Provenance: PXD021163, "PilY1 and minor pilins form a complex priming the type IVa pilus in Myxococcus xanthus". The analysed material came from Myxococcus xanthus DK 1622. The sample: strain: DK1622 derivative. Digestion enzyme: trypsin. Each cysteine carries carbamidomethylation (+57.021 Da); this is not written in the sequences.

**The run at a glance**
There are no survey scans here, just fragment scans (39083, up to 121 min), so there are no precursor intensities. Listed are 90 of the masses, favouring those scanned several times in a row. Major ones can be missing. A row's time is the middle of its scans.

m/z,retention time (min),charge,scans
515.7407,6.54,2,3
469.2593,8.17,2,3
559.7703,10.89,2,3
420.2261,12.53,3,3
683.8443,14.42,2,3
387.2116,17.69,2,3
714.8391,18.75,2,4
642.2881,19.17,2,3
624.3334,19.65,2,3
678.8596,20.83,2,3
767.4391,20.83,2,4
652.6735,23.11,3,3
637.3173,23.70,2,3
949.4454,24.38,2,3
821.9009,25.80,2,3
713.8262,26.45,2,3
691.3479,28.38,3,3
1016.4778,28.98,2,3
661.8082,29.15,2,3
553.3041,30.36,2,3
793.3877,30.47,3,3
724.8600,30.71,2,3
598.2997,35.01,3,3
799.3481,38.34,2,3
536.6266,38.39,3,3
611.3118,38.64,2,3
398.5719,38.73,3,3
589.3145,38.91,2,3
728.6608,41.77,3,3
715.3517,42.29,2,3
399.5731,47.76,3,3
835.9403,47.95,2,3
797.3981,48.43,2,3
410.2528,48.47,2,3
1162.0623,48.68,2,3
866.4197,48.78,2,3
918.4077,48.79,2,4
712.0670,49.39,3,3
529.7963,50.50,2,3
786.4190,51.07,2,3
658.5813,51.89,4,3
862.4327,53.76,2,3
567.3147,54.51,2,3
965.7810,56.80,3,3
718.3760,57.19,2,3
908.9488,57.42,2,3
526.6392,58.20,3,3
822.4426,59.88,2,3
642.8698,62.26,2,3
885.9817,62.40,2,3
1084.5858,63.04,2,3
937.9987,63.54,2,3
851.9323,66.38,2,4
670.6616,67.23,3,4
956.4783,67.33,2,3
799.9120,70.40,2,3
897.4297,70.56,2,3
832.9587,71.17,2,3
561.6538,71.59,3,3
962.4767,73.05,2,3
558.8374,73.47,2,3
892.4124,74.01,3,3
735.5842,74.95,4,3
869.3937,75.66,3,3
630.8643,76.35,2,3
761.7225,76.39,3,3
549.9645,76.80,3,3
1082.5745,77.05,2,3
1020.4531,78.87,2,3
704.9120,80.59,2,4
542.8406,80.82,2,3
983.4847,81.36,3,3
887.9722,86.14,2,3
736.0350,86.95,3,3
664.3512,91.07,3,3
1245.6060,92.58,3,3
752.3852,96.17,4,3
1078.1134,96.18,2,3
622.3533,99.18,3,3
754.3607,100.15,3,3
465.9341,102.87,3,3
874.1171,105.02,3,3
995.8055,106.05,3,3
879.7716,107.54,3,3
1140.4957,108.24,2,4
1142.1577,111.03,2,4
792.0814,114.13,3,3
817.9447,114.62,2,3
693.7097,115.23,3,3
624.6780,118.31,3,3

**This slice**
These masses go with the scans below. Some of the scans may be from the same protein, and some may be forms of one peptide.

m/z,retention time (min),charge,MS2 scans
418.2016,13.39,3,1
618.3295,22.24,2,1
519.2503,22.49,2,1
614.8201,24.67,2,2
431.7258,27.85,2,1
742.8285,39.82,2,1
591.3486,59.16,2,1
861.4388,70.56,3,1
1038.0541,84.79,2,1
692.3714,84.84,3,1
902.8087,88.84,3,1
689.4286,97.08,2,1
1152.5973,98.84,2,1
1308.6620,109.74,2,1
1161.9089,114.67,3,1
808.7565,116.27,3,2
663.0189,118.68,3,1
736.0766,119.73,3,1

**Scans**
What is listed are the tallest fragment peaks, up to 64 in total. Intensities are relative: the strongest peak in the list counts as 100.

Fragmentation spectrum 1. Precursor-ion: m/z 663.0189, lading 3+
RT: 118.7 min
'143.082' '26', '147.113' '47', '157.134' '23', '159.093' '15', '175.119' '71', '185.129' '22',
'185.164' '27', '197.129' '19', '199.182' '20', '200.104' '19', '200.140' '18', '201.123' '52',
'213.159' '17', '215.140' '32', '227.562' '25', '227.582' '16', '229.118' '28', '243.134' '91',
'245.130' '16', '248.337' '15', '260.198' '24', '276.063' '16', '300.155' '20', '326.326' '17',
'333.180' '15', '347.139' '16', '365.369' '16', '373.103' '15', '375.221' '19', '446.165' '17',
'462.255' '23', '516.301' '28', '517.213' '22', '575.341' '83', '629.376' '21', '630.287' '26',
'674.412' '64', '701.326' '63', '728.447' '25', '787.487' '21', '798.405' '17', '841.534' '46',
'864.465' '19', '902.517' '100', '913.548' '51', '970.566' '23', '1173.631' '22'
Candidate sequences:
#1 AACDVLALDGVDLVISDLK [0.99]
From: Pilin regulatory protein PilR (pilR, Q1D0A2)
Peak annotations:
b2: 143.082
y1: 147.113
y2: 260.198
internal ALD: 300.155
y3: 375.221
y4: 462.255
b5: 517.213
y5: 575.341
b6: 630.287
y6: 674.412
b7: 701.326
y7: 787.487
y8: 902.517
y11: 1173.631

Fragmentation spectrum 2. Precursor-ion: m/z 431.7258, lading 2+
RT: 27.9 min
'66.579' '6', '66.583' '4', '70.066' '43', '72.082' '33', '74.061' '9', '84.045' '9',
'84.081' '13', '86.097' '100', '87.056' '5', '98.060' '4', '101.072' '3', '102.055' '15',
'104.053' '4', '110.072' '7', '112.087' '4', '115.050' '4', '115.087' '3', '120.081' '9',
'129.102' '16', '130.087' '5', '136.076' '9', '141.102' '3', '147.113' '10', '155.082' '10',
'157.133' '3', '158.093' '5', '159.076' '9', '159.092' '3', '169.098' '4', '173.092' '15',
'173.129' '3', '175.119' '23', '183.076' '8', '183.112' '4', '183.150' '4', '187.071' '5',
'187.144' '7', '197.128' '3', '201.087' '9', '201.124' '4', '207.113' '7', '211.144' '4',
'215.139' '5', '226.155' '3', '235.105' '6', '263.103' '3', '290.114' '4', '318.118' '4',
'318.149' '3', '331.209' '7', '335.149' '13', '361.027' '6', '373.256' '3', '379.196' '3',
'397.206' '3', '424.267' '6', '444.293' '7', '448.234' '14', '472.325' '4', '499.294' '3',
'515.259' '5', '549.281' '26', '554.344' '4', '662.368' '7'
Candidate sequences:
#1 EALTLCR [0.99]
From: Methyltransferase (MXAN_3384, Q1D6Z2)
Peak annotations:
immonium T: 74.061
immonium E-18: 84.045
immonium L/I: 86.097
a1: 102.055
immonium R-17: 112.087
y1-17: 158.093
a2: 173.092
y1: 175.119
b2-18: 183.076
internal LT-28: 187.144
internal LT-18: 197.128
b2: 201.087
internal LT: 215.139
y2: 335.149
b4-18: 397.206
y3: 448.234
y4: 549.281
y5: 662.368

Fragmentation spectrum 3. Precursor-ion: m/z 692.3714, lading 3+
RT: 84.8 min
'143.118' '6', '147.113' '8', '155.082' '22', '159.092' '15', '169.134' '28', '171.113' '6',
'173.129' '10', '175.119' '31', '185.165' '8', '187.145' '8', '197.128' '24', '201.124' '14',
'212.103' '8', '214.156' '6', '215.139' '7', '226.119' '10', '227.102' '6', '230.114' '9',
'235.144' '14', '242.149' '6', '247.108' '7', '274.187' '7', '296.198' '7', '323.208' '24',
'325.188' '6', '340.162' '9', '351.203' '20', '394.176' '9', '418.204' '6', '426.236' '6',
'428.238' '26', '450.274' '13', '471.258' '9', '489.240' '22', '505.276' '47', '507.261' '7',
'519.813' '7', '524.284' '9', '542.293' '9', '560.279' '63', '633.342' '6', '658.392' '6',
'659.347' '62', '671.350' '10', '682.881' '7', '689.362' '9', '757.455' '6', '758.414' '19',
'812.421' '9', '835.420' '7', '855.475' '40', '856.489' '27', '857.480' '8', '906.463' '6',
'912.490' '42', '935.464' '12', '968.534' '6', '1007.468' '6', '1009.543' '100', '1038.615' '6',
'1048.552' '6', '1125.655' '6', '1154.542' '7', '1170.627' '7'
Candidate sequences:
#1 AGTQLAFYTLPGPVVAAQDR [0.99]
From: Lipoprotein (MXAN_3103, Q1D7R7)
Peak annotations:
internal VA-28: 143.118
internal PG: 155.082
internal PV-28: 169.134
internal VA: 171.113
y1: 175.119
internal TL-28: 187.145
internal PV: 197.128
b3-18: 212.103
internal QL-28: 214.156
internal TL: 215.139
b3: 230.114
internal QL: 242.149
internal PVV: 296.198
b4-18: 340.162
internal PGPV: 351.203
y3: 418.204
y8(2+): 428.238
internal PGPVV: 450.274
b5: 471.258
y4: 489.240
y10(2+): 505.276
b6-18: 524.284
b6: 542.293
y5: 560.279
y6: 659.347
b7-18: 671.350
b7: 689.362
y7: 758.414
y8: 855.475
y9: 912.490
b9-18: 935.464
y10: 1009.543
b10-18: 1048.552

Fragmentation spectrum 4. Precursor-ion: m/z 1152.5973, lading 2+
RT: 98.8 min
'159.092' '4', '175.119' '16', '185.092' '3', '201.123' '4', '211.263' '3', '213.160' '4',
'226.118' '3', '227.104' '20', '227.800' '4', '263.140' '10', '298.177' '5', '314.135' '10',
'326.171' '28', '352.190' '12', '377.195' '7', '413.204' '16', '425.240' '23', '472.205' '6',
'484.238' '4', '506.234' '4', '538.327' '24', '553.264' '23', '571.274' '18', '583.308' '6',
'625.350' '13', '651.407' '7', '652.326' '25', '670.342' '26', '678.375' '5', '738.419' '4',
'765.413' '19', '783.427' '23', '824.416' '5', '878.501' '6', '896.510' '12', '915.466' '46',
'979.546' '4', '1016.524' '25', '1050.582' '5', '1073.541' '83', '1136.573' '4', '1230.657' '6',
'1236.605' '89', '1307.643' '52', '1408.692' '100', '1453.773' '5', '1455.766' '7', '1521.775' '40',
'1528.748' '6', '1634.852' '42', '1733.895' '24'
Candidate sequences:
#1 SASPEVVLITAYGTPAAAVEAMR [0.99]
From: Pilin regulatory protein PilR (pilR, Q1D0A2)
Peak annotations:
y1: 175.119
internal SP: 185.092
internal VL: 213.160
internal PE: 227.104
internal SPE: 314.135
internal PEV: 326.171
y3: 377.195
internal SPEV: 413.204
internal PEVV: 425.240
b5: 472.205
y4: 506.234
internal PEVVL: 538.327
b6-18: 553.264
b6: 571.274
internal PEVVLI: 651.407
b7-18: 652.326
b7: 670.342
b8-18: 765.413
b8: 783.427
b9-18: 878.501
b9: 896.510
y9: 915.466
b10-18: 979.546
y10: 1016.524
b11-18: 1050.582
y11: 1073.541
y12: 1236.605
y13: 1307.643
y14: 1408.692
y15: 1521.775
y16: 1634.852

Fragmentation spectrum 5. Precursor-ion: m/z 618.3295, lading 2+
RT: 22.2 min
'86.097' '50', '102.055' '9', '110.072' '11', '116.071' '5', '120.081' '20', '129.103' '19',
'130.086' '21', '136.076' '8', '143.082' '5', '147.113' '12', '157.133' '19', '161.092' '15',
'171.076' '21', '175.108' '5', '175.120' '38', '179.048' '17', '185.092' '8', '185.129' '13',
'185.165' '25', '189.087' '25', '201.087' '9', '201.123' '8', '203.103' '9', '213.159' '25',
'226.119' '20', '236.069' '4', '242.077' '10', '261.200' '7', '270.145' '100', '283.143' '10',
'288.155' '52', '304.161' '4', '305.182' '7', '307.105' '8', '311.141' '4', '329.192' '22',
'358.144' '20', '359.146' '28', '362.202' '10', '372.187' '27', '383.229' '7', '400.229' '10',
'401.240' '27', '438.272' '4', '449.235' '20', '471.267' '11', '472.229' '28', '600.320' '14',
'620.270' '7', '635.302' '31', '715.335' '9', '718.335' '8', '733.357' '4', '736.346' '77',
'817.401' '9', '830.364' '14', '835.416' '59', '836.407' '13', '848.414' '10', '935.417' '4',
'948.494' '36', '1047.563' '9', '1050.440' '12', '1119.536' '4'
Candidate sequences:
#1 STVLVTGESGTGK [0.99]
From: Pilin regulatory protein PilR (pilR, Q1D0A2)
Peak annotations:
immonium L/I: 86.097
immonium E: 102.055
y1-18: 129.103
y1-17: 130.086
y1: 147.113
a2: 161.092
b2-18: 171.076
internal VL-28: 185.165
b2: 189.087
internal TV: 201.123
internal VL: 213.159
b3-18: 270.145
b3: 288.155
y3: 305.182
y4: 362.202
b4-18: 383.229
b4: 401.240
y5: 449.235
y7: 635.302
y8-18: 718.335
y8: 736.346
y9-18: 817.401
y9: 835.416
y10: 948.494
y11: 1047.563

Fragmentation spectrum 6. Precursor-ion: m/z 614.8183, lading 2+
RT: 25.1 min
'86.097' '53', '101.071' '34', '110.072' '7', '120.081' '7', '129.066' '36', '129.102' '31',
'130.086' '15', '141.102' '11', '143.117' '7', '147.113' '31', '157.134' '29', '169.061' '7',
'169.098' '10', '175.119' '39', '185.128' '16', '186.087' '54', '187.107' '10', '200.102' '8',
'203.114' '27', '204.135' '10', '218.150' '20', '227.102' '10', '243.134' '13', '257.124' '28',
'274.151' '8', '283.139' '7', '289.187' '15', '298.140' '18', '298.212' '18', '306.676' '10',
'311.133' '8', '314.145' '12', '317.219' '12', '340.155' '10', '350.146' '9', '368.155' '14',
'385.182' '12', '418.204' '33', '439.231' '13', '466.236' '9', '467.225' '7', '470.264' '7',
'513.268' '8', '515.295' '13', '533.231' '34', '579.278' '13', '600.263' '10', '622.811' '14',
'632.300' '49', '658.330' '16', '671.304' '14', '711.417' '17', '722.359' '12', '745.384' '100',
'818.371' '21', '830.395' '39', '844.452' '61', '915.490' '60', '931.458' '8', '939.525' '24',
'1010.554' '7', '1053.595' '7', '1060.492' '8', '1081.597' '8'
Candidate sequences:
#1 GAGQAVLVDQDR [0.99]
From: Methyltransferase (MXAN_3384, Q1D6Z2)
Peak annotations:
immonium L/I: 86.097
a2: 101.071
b2: 129.066
y1: 175.119
b3: 186.087
internal QA: 200.102
internal AGQ: 257.124
b4: 314.145
b5-17: 368.155
b5: 385.182
y3: 418.204
b6-18: 466.236
b6-17: 467.225
y9-18(2+): 513.268
y4: 533.231
y5: 632.300
y6: 745.384
y7: 844.452
y8: 915.490
Apparently also in the isolation window: RVTSAPVLDAAK, charge 2, m/z 614.36; its peaks: y1 147.113, y2 218.150, y3 289.187, b5 515.295, b7 711.417, b9 939.525, b11 1081.597

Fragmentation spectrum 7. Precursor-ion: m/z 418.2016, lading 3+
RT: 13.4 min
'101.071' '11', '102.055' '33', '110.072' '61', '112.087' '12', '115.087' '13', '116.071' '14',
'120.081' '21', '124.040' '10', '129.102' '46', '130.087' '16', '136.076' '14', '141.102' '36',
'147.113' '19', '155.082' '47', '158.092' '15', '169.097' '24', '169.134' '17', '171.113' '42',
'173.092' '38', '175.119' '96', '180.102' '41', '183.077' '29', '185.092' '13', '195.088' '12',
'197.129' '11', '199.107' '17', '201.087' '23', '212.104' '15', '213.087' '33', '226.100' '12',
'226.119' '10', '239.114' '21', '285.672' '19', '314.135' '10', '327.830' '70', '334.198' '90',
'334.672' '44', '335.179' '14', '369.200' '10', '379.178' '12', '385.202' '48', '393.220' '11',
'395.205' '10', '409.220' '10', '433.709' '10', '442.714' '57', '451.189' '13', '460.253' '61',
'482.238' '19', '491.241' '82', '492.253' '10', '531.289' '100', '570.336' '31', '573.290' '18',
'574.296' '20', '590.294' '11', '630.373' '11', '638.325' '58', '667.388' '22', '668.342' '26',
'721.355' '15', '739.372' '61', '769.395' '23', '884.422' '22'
Candidate sequences:
#1 EAAPDTHAGLDR [0.99]
From: Methyltransferase (MXAN_3384, Q1D6Z2)
Peak annotations:
a1: 102.055
immonium H: 110.072
immonium R-17: 112.087
internal AP-28: 141.102
y1-17: 158.092
internal AP: 169.097
internal GL: 171.113
a2: 173.092
y1: 175.119
b2-18: 183.077
internal PD-28: 185.092
b2: 201.087
internal PD: 213.087
internal TH: 239.114
internal PDT: 314.135
y9(3+): 327.830
y7(2+): 385.202
y8-18(2+): 433.709
y8(2+): 442.714
y4: 460.253
y9(2+): 491.241
y5: 531.289
y6: 668.342
y7: 769.395
y8: 884.422

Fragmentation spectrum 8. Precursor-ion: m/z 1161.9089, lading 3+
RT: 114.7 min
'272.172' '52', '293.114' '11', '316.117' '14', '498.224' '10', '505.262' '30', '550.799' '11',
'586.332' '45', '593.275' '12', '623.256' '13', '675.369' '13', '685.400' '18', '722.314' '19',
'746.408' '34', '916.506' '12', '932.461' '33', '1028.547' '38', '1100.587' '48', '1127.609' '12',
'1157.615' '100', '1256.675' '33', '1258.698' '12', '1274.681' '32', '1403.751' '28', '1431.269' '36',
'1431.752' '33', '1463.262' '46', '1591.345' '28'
Candidate sequences: no peptide assigned

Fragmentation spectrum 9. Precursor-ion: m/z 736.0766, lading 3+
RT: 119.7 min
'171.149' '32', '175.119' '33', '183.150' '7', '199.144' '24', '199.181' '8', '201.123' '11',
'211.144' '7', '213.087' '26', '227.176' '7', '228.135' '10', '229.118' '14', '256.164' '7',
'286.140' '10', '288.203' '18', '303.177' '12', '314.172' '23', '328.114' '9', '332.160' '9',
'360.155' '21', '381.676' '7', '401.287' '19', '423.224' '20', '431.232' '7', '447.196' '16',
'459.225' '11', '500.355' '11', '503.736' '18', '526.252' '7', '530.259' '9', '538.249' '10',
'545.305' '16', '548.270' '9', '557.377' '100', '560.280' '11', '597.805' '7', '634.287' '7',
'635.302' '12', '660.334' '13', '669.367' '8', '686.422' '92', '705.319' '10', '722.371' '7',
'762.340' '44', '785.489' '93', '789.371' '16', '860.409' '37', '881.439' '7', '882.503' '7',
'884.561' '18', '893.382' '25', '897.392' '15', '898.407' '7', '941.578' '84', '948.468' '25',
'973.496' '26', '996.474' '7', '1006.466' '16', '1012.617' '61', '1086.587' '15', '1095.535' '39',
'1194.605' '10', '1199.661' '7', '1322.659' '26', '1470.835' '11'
Candidate sequences:
#1 VVDPDPLPDFVAGVVEGVLLR [0.99]
From: DUF2378 family protein (MXAN_2387, Q1D9R6)
Peak annotations:
a2: 171.149
y1: 175.119
internal PL-28: 183.150
b2: 199.144
internal LL-28: 199.181
internal VE-28: 201.123
internal PL: 211.144
internal DP: 213.087
internal LL: 227.176
internal VAG: 228.135
internal VE: 229.118
internal GVV: 256.164
internal VEG: 286.140
y2: 288.203
b3: 314.172
internal DPD: 328.114
internal PDF: 360.155
y3: 401.287
internal PDPL: 423.224
internal PDFV: 459.225
y4: 500.355
b5: 526.252
internal PDFVA: 530.259
y5: 557.377
internal PDPLPD: 635.302
y6: 686.422
y7: 785.489
y8: 884.561
y9: 941.578
b9: 948.468
y10: 1012.617
b10: 1095.535
b11: 1194.605
b13: 1322.659
y14: 1470.835

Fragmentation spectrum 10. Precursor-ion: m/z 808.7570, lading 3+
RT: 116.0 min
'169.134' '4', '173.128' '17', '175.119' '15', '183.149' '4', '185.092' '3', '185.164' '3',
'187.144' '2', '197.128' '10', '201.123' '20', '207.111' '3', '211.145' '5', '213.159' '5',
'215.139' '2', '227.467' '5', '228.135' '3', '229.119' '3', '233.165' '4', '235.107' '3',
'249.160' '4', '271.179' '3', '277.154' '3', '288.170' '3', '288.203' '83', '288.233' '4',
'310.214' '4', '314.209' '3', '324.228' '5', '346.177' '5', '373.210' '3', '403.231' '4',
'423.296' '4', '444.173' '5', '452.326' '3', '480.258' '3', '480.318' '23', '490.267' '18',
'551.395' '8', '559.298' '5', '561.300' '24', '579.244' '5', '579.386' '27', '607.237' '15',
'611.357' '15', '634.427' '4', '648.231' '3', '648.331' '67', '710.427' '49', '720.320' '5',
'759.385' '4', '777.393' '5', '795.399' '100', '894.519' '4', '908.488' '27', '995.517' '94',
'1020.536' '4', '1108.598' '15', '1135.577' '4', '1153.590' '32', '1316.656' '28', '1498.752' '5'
Candidate sequences:
#1 VPLLGVMPSSN(+0.98)GYISLFSASDLR [0.90]
From: Lipoprotein (MXAN_3103, Q1D7R7)
Peak annotations:
a2: 169.134
internal IS-28: 173.128
y1: 175.119
internal PL-28: 183.149
internal PS: 185.092
b2: 197.128
internal IS: 201.123
internal FS-28: 207.111
internal PL: 211.145
internal DL: 229.119
internal FS: 235.107
internal YI-28: 249.160
y2-17: 271.179
internal YI: 277.154
y2: 288.203
b3: 310.214
internal ISL: 314.209
internal PLL: 324.228
y3: 403.231
b4: 423.296
internal PSSN(+0.98)G: 444.173
a5: 452.326
b5: 480.318
y4: 490.267
a6: 551.395
y5: 561.300
b6: 579.386
internal PSSN(+0.98)GY: 607.237
internal PLLGVM: 611.357
y6: 648.331
b7: 710.427
y7-18: 777.393
y7: 795.399
b9: 894.519
y8: 908.488
y9: 995.517
y10: 1108.598
b12-18: 1135.577
b12: 1153.590
b13: 1316.656
b15-18: 1498.752

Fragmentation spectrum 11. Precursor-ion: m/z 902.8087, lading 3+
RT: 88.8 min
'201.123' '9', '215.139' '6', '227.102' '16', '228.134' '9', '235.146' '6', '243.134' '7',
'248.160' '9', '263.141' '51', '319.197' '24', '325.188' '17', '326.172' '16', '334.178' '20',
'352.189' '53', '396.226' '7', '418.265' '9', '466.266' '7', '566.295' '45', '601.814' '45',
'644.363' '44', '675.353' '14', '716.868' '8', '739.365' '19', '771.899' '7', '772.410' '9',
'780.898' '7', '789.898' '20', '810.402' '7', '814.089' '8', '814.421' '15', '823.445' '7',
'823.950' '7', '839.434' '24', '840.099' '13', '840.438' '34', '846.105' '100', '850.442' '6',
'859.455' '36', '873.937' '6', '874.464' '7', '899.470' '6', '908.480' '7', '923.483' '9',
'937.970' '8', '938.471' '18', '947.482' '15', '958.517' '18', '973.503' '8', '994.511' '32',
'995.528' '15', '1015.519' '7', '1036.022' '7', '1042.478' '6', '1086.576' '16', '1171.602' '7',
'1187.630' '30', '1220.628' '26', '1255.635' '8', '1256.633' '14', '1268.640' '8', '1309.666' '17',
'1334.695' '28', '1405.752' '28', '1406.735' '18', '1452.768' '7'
Candidate sequences:
#1 AVPPSALSADAIAHAFTQVSQPEVATK [0.99]
From: Glycosyltransferase, MGT family (MXAN_0593, Q1DER2)
Peak annotations:
y4-17(2+): 201.123
y2: 248.160
y3: 319.197
internal PEV: 326.172
y4: 418.265
internal PPSAL: 466.266
y6: 644.363
y14(2+): 771.899
y7: 772.410
y25(3+): 846.105
y8: 859.455
y17(2+): 899.470
y9: 958.517
y20(2+): 1036.022
y10: 1086.576
y23(2+): 1171.602
y11: 1187.630
y25(2+): 1268.640
y26-17(2+): 1309.666
y12: 1334.695

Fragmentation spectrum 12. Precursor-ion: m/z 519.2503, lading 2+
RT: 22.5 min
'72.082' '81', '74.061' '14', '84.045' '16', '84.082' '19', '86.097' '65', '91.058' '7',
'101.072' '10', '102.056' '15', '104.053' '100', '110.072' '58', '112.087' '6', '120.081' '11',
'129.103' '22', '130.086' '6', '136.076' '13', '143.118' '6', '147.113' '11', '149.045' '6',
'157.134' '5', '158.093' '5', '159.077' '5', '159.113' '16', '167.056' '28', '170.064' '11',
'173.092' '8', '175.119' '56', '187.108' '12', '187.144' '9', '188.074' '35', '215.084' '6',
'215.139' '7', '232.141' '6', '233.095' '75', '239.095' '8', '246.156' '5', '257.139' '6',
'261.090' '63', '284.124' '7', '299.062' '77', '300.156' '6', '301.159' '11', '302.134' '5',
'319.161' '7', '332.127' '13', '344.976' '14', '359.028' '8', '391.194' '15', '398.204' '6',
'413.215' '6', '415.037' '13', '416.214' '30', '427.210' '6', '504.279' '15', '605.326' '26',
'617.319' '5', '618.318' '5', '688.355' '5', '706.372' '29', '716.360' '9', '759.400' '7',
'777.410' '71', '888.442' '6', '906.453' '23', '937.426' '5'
Candidate sequences:
#1 MEATTLTDR [0.99]
From: Cation efflux family protein (MXAN_3043, Q1D7X1)
Peak annotations:
immonium T: 74.061
immonium E-18: 84.045
immonium L/I: 86.097
immonium E: 102.056
immonium M: 104.053
immonium R-17: 112.087
y1-17: 158.093
internal AT: 173.092
y1: 175.119
internal TL-28: 187.144
internal TL: 215.139
a2: 233.095
b2: 261.090
b3: 332.127
y3: 391.194
y4: 504.279
y5: 605.326
y6: 706.372
y7-18: 759.400
y7: 777.410
y8-18: 888.442
y8: 906.453
Apparently also in the isolation window: VSDAFTPDGK, charge 2, m/z 518.75; its peaks: y1 147.113, b2 187.108, b3 302.134, y3 319.161, y4 416.214, y9 937.426

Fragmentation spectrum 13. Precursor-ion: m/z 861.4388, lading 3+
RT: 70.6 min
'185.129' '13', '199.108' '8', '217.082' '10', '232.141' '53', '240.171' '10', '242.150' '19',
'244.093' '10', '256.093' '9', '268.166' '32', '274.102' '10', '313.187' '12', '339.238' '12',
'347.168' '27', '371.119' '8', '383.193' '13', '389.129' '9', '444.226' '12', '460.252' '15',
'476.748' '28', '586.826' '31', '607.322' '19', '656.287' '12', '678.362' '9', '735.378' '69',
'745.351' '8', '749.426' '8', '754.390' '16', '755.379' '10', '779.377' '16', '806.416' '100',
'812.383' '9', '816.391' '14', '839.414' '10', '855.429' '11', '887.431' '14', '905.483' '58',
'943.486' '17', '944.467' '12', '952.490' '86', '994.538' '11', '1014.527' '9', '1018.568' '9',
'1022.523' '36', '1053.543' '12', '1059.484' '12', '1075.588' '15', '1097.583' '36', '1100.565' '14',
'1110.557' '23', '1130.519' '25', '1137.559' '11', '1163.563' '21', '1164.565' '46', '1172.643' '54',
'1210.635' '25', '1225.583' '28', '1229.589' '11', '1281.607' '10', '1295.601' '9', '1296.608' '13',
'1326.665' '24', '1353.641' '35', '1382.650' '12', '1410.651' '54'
Candidate sequences:
#1 GDTDPAVRPVEGSEPGLVAGFNLER [0.90]
From: Pilin regulatory protein PilR (pilR, Q1D0A2)
Peak annotations:
internal DT: 217.082
b3-18: 256.093
internal PAV: 268.166
b3: 274.102
b4-18: 371.119
internal DPAV: 383.193
b4: 389.129
y11(2+): 586.826
b7: 656.287
y5: 678.362
y6: 735.378
b15-18(2+): 745.351
y15-17(2+): 779.377
y7: 806.416
b8: 812.383
b17(2+): 839.414
p-18(3+): 855.429
y8: 905.483
b20-17(2+): 944.467
y9: 1018.568
y10: 1075.588
y21(2+): 1097.583
b11: 1137.559
y11: 1172.643
b13: 1281.607
a14: 1382.650
b14: 1410.651

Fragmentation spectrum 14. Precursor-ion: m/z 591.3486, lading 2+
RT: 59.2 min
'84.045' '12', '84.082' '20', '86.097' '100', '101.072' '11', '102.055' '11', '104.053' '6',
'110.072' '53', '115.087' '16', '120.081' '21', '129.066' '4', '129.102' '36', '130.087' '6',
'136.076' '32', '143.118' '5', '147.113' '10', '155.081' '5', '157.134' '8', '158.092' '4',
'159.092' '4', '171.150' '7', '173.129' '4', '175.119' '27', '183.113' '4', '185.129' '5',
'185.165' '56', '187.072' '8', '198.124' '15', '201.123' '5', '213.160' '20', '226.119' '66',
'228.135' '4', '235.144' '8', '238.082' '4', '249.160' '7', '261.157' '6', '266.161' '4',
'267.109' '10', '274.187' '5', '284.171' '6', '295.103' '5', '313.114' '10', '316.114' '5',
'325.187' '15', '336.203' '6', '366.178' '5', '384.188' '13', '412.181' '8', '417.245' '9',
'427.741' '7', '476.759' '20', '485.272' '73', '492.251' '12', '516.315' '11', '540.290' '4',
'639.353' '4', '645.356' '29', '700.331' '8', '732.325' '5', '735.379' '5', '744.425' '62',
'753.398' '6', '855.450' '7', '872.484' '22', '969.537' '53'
Candidate sequences:
#1 VLPQVEVLER [0.99]
From: DUF2378 family protein (MXAN_2387, Q1D9R6)
Peak annotations:
immonium E-18: 84.045
immonium L/I: 86.097
immonium Q: 101.072
immonium E: 102.055
y1-17: 158.092
y1: 175.119
a2: 185.165
internal PQ-28: 198.124
b2: 213.160
internal PQ: 226.119
internal QV: 228.135
internal PQV: 325.187
y3: 417.245
y7-18(2+): 427.741
y8-17(2+): 476.759
y8(2+): 485.272
y4: 516.315
y5: 645.356
y6: 744.425
y7-17: 855.450
y7: 872.484
y8: 969.537

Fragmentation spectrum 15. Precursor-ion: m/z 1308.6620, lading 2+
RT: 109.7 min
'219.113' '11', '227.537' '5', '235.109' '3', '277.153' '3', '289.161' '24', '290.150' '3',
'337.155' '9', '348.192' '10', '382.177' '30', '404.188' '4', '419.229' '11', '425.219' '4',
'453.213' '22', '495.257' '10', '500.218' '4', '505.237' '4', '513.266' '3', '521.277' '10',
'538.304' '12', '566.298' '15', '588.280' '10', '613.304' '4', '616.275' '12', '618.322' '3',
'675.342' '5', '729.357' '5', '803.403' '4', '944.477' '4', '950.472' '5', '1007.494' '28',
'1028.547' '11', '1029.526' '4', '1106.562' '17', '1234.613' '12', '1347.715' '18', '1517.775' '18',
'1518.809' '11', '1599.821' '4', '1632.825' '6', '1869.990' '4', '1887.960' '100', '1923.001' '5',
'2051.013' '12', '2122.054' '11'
Candidate sequences:
#1 FAYIAYPSADGILQVGFQGLTDNR [0.99]
From: Lipoprotein (MXAN_3103, Q1D7R7)
Peak annotations:
b2: 219.113
internal AY: 235.109
internal YI: 277.153
y2: 289.161
internal AYI: 348.192
b3: 382.177
y3: 404.188
internal AYIA: 419.229
b4: 495.257
y4: 505.237
a5: 538.304
b5: 566.298
y5: 618.322
y6: 675.342
b6: 729.357
y7: 803.403
y18(2+): 944.477
y8: 950.472
y9: 1007.494
y10: 1106.562
y11: 1234.613
y12: 1347.715
y15: 1632.825
y18: 1887.960
y19: 2051.013
y20: 2122.054

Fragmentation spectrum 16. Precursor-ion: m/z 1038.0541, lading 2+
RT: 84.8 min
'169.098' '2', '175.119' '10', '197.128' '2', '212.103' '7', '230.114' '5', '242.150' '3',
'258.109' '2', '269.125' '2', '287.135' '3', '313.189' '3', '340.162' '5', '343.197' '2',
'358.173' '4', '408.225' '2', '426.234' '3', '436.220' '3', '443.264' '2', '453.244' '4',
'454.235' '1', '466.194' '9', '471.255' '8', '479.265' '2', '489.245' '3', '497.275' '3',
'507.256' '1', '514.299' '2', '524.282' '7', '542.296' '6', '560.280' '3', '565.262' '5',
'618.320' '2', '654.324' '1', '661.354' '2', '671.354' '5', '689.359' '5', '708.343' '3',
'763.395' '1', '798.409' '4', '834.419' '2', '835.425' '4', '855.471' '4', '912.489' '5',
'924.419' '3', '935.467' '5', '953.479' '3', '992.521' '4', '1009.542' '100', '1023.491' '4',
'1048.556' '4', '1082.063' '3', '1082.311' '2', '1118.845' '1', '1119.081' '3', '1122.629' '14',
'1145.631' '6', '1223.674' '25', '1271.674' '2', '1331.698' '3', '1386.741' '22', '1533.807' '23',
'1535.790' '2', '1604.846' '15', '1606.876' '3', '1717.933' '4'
Same neutral mass as scan 3, at another charge and at about the same time. Shared peaks include that scan's b6, b7, y1, y4, y5, y8, y9 and y10.
Candidate sequences:
#1 AGTQLAFYTLPGPVVAAQDR [0.99]
From: Lipoprotein (MXAN_3103, Q1D7R7)
Peak annotations:
y1: 175.119
internal PV: 197.128
b3-18: 212.103
b3: 230.114
internal QL: 242.150
internal GTQ-18: 269.125
internal GTQ: 287.135
internal QLA: 313.189
b4-18: 340.162
internal TQL: 343.197
b4: 358.173
a5: 443.264
b5-18: 453.244
b5-17: 454.235
b5: 471.255
y4: 489.245
a6: 514.299
b6-18: 524.282
b6: 542.296
y5: 560.280
b7-18: 671.354
b7: 689.359
b8-18: 834.419
y8: 855.471
y9: 912.489
b9-18: 935.467
b9: 953.479
y10-17: 992.521
y10: 1009.542
b10-18: 1048.556
y11: 1122.629
y12: 1223.674
y13: 1386.741
y14: 1533.807
y15: 1604.846
y16: 1717.933

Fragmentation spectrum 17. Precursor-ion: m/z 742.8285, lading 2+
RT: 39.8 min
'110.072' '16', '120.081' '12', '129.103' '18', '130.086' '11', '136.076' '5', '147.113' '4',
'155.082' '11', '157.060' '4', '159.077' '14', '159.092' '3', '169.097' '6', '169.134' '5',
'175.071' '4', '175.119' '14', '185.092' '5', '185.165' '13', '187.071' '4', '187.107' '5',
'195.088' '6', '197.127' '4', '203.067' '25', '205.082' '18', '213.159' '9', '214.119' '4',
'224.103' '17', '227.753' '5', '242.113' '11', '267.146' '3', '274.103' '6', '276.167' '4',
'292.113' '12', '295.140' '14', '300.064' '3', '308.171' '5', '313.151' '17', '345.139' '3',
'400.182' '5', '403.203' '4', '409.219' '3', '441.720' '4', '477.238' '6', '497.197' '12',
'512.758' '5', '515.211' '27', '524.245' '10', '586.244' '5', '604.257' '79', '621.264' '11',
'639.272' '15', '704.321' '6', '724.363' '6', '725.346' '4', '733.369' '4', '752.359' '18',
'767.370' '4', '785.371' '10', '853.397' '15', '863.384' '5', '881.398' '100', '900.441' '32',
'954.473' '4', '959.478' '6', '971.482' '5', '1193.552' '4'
Candidate sequences:
#1 HGLTDDLEPGSASDA [0.99]
From: Pilin regulatory protein PilR (pilR, Q1D0A2)
Peak annotations:
immonium H: 110.072
internal PG: 155.082
internal SA: 159.077
internal SD-28: 175.071
y2-18: 187.071
b2: 195.088
internal SD: 203.067
y2: 205.082
internal PGS-18: 224.103
internal PGS: 242.113
y3-18: 274.103
y3: 292.113
b3: 308.171
internal PGSA: 313.151
y4-18: 345.139
internal PGSAS: 400.182
b4: 409.219
internal PGSASD: 515.211
b5: 524.245
y7-18: 586.244
y7: 604.257
b6-18: 621.264
b6: 639.272
a7: 724.363
b7: 752.359
b8-18: 863.384
b8: 881.398
b12: 1193.552

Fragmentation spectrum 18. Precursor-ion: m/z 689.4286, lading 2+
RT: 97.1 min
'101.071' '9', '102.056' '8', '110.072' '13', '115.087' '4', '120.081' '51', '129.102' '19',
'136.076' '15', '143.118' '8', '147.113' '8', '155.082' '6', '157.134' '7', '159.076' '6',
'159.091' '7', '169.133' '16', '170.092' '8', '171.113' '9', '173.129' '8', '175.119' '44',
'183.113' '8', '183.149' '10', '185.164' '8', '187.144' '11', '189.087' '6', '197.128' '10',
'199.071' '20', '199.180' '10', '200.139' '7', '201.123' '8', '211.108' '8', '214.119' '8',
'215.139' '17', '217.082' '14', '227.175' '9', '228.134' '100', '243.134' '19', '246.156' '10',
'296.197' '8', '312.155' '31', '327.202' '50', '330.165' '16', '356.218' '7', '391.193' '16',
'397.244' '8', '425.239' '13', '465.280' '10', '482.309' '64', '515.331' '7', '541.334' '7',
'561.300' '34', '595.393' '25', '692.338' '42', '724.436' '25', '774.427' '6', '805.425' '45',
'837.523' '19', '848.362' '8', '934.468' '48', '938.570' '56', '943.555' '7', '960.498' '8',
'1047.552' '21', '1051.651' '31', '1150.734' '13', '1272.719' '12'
Candidate sequences:
#1 LNVITLELPPLR [0.99]
From: Pilin regulatory protein PilR (pilR, Q1D0A2)
Peak annotations:
immonium E: 102.056
y1: 175.119
a2: 200.139
b2-17: 211.108
b2: 228.134
b3: 327.202
internal LEL: 356.218
y4-17: 465.280
y4: 482.309
b5: 541.334
y5: 595.393
y6: 724.436
y7: 837.523
y8: 938.570
y9: 1051.651
Apparently also in the isolation window: ESLLELMGISER, charge 2, m/z 688.86; its peaks: b2 217.082, b3 330.165, y3 391.193, y5 561.300, y6 692.338, y7 805.425, y8 934.468, y9 1047.552

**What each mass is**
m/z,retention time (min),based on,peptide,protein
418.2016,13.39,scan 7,EAAPDTHAGLDR,Methyltransferase (Q1D6Z2)
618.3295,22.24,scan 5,STVLVTGESGTGK,pilR
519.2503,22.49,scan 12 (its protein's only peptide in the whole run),MEATTLTDR,Cation efflux family protein (Q1D7X1) (rests on one peptide)
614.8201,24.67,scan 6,GAGQAVLVDQDR,Methyltransferase (Q1D6Z2)
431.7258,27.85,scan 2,EALTLCR,Methyltransferase (Q1D6Z2)
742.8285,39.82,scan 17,HGLTDDLEPGSASDA,pilR
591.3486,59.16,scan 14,VLPQVEVLER,DUF2378 family protein (Q1D9R6)
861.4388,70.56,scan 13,GDTDPAVRPVEGSEPGLVAGFNLER,pilR
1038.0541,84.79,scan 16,AGTQLAFYTLPGPVVAAQDR,Lipoprotein (Q1D7R7)
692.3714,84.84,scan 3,AGTQLAFYTLPGPVVAAQDR,Lipoprotein (Q1D7R7)
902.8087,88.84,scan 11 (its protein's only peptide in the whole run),AVPPSALSADAIAHAFTQVSQPEVATK,"Glycosyltransferase, MGT family (Q1DER2) (rests on one peptide)"
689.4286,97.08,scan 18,LNVITLELPPLR,pilR
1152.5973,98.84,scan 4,SASPEVVLITAYGTPAAAVEAMR,pilR
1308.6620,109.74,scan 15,FAYIAYPSADGILQVGFQGLTDNR,Lipoprotein (Q1D7R7)
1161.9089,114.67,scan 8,unlabelled,-
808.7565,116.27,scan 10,VPLLGVMPSSN(+0.98)GYISLFSASDLR,Lipoprotein (Q1D7R7)
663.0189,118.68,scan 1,AACDVLALDGVDLVISDLK,pilR
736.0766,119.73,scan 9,VVDPDPLPDFVAGVVEGVLLR,DUF2378 family protein (Q1D9R6)

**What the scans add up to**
- Scans 1, 4, 5, 13, 17 and 18: 6 peptides of Pilin regulatory protein PilR (pilR, Q1D0A2). These scans cover residues 47-65, 82-104, 173-185, 312-323, 398-422 and 464-478 of its 478 residues.
- Scans 2, 6 and 7: 3 peptides of Methyltransferase (MXAN_3384, Q1D6Z2). These scans cover residues 65-83 and 157-168 of its 185 residues.
- Scans 3, 10, 15 and 16: 3 peptides of Lipoprotein (MXAN_3103, Q1D7R7). These scans cover residues 370-392, 638-657 and 661-684 of its 694 residues.
- Scans 9 and 14: 2 peptides of DUF2378 family protein (MXAN_2387, Q1D9R6). These scans cover residues 150-170 and 173-182 of its 196 residues.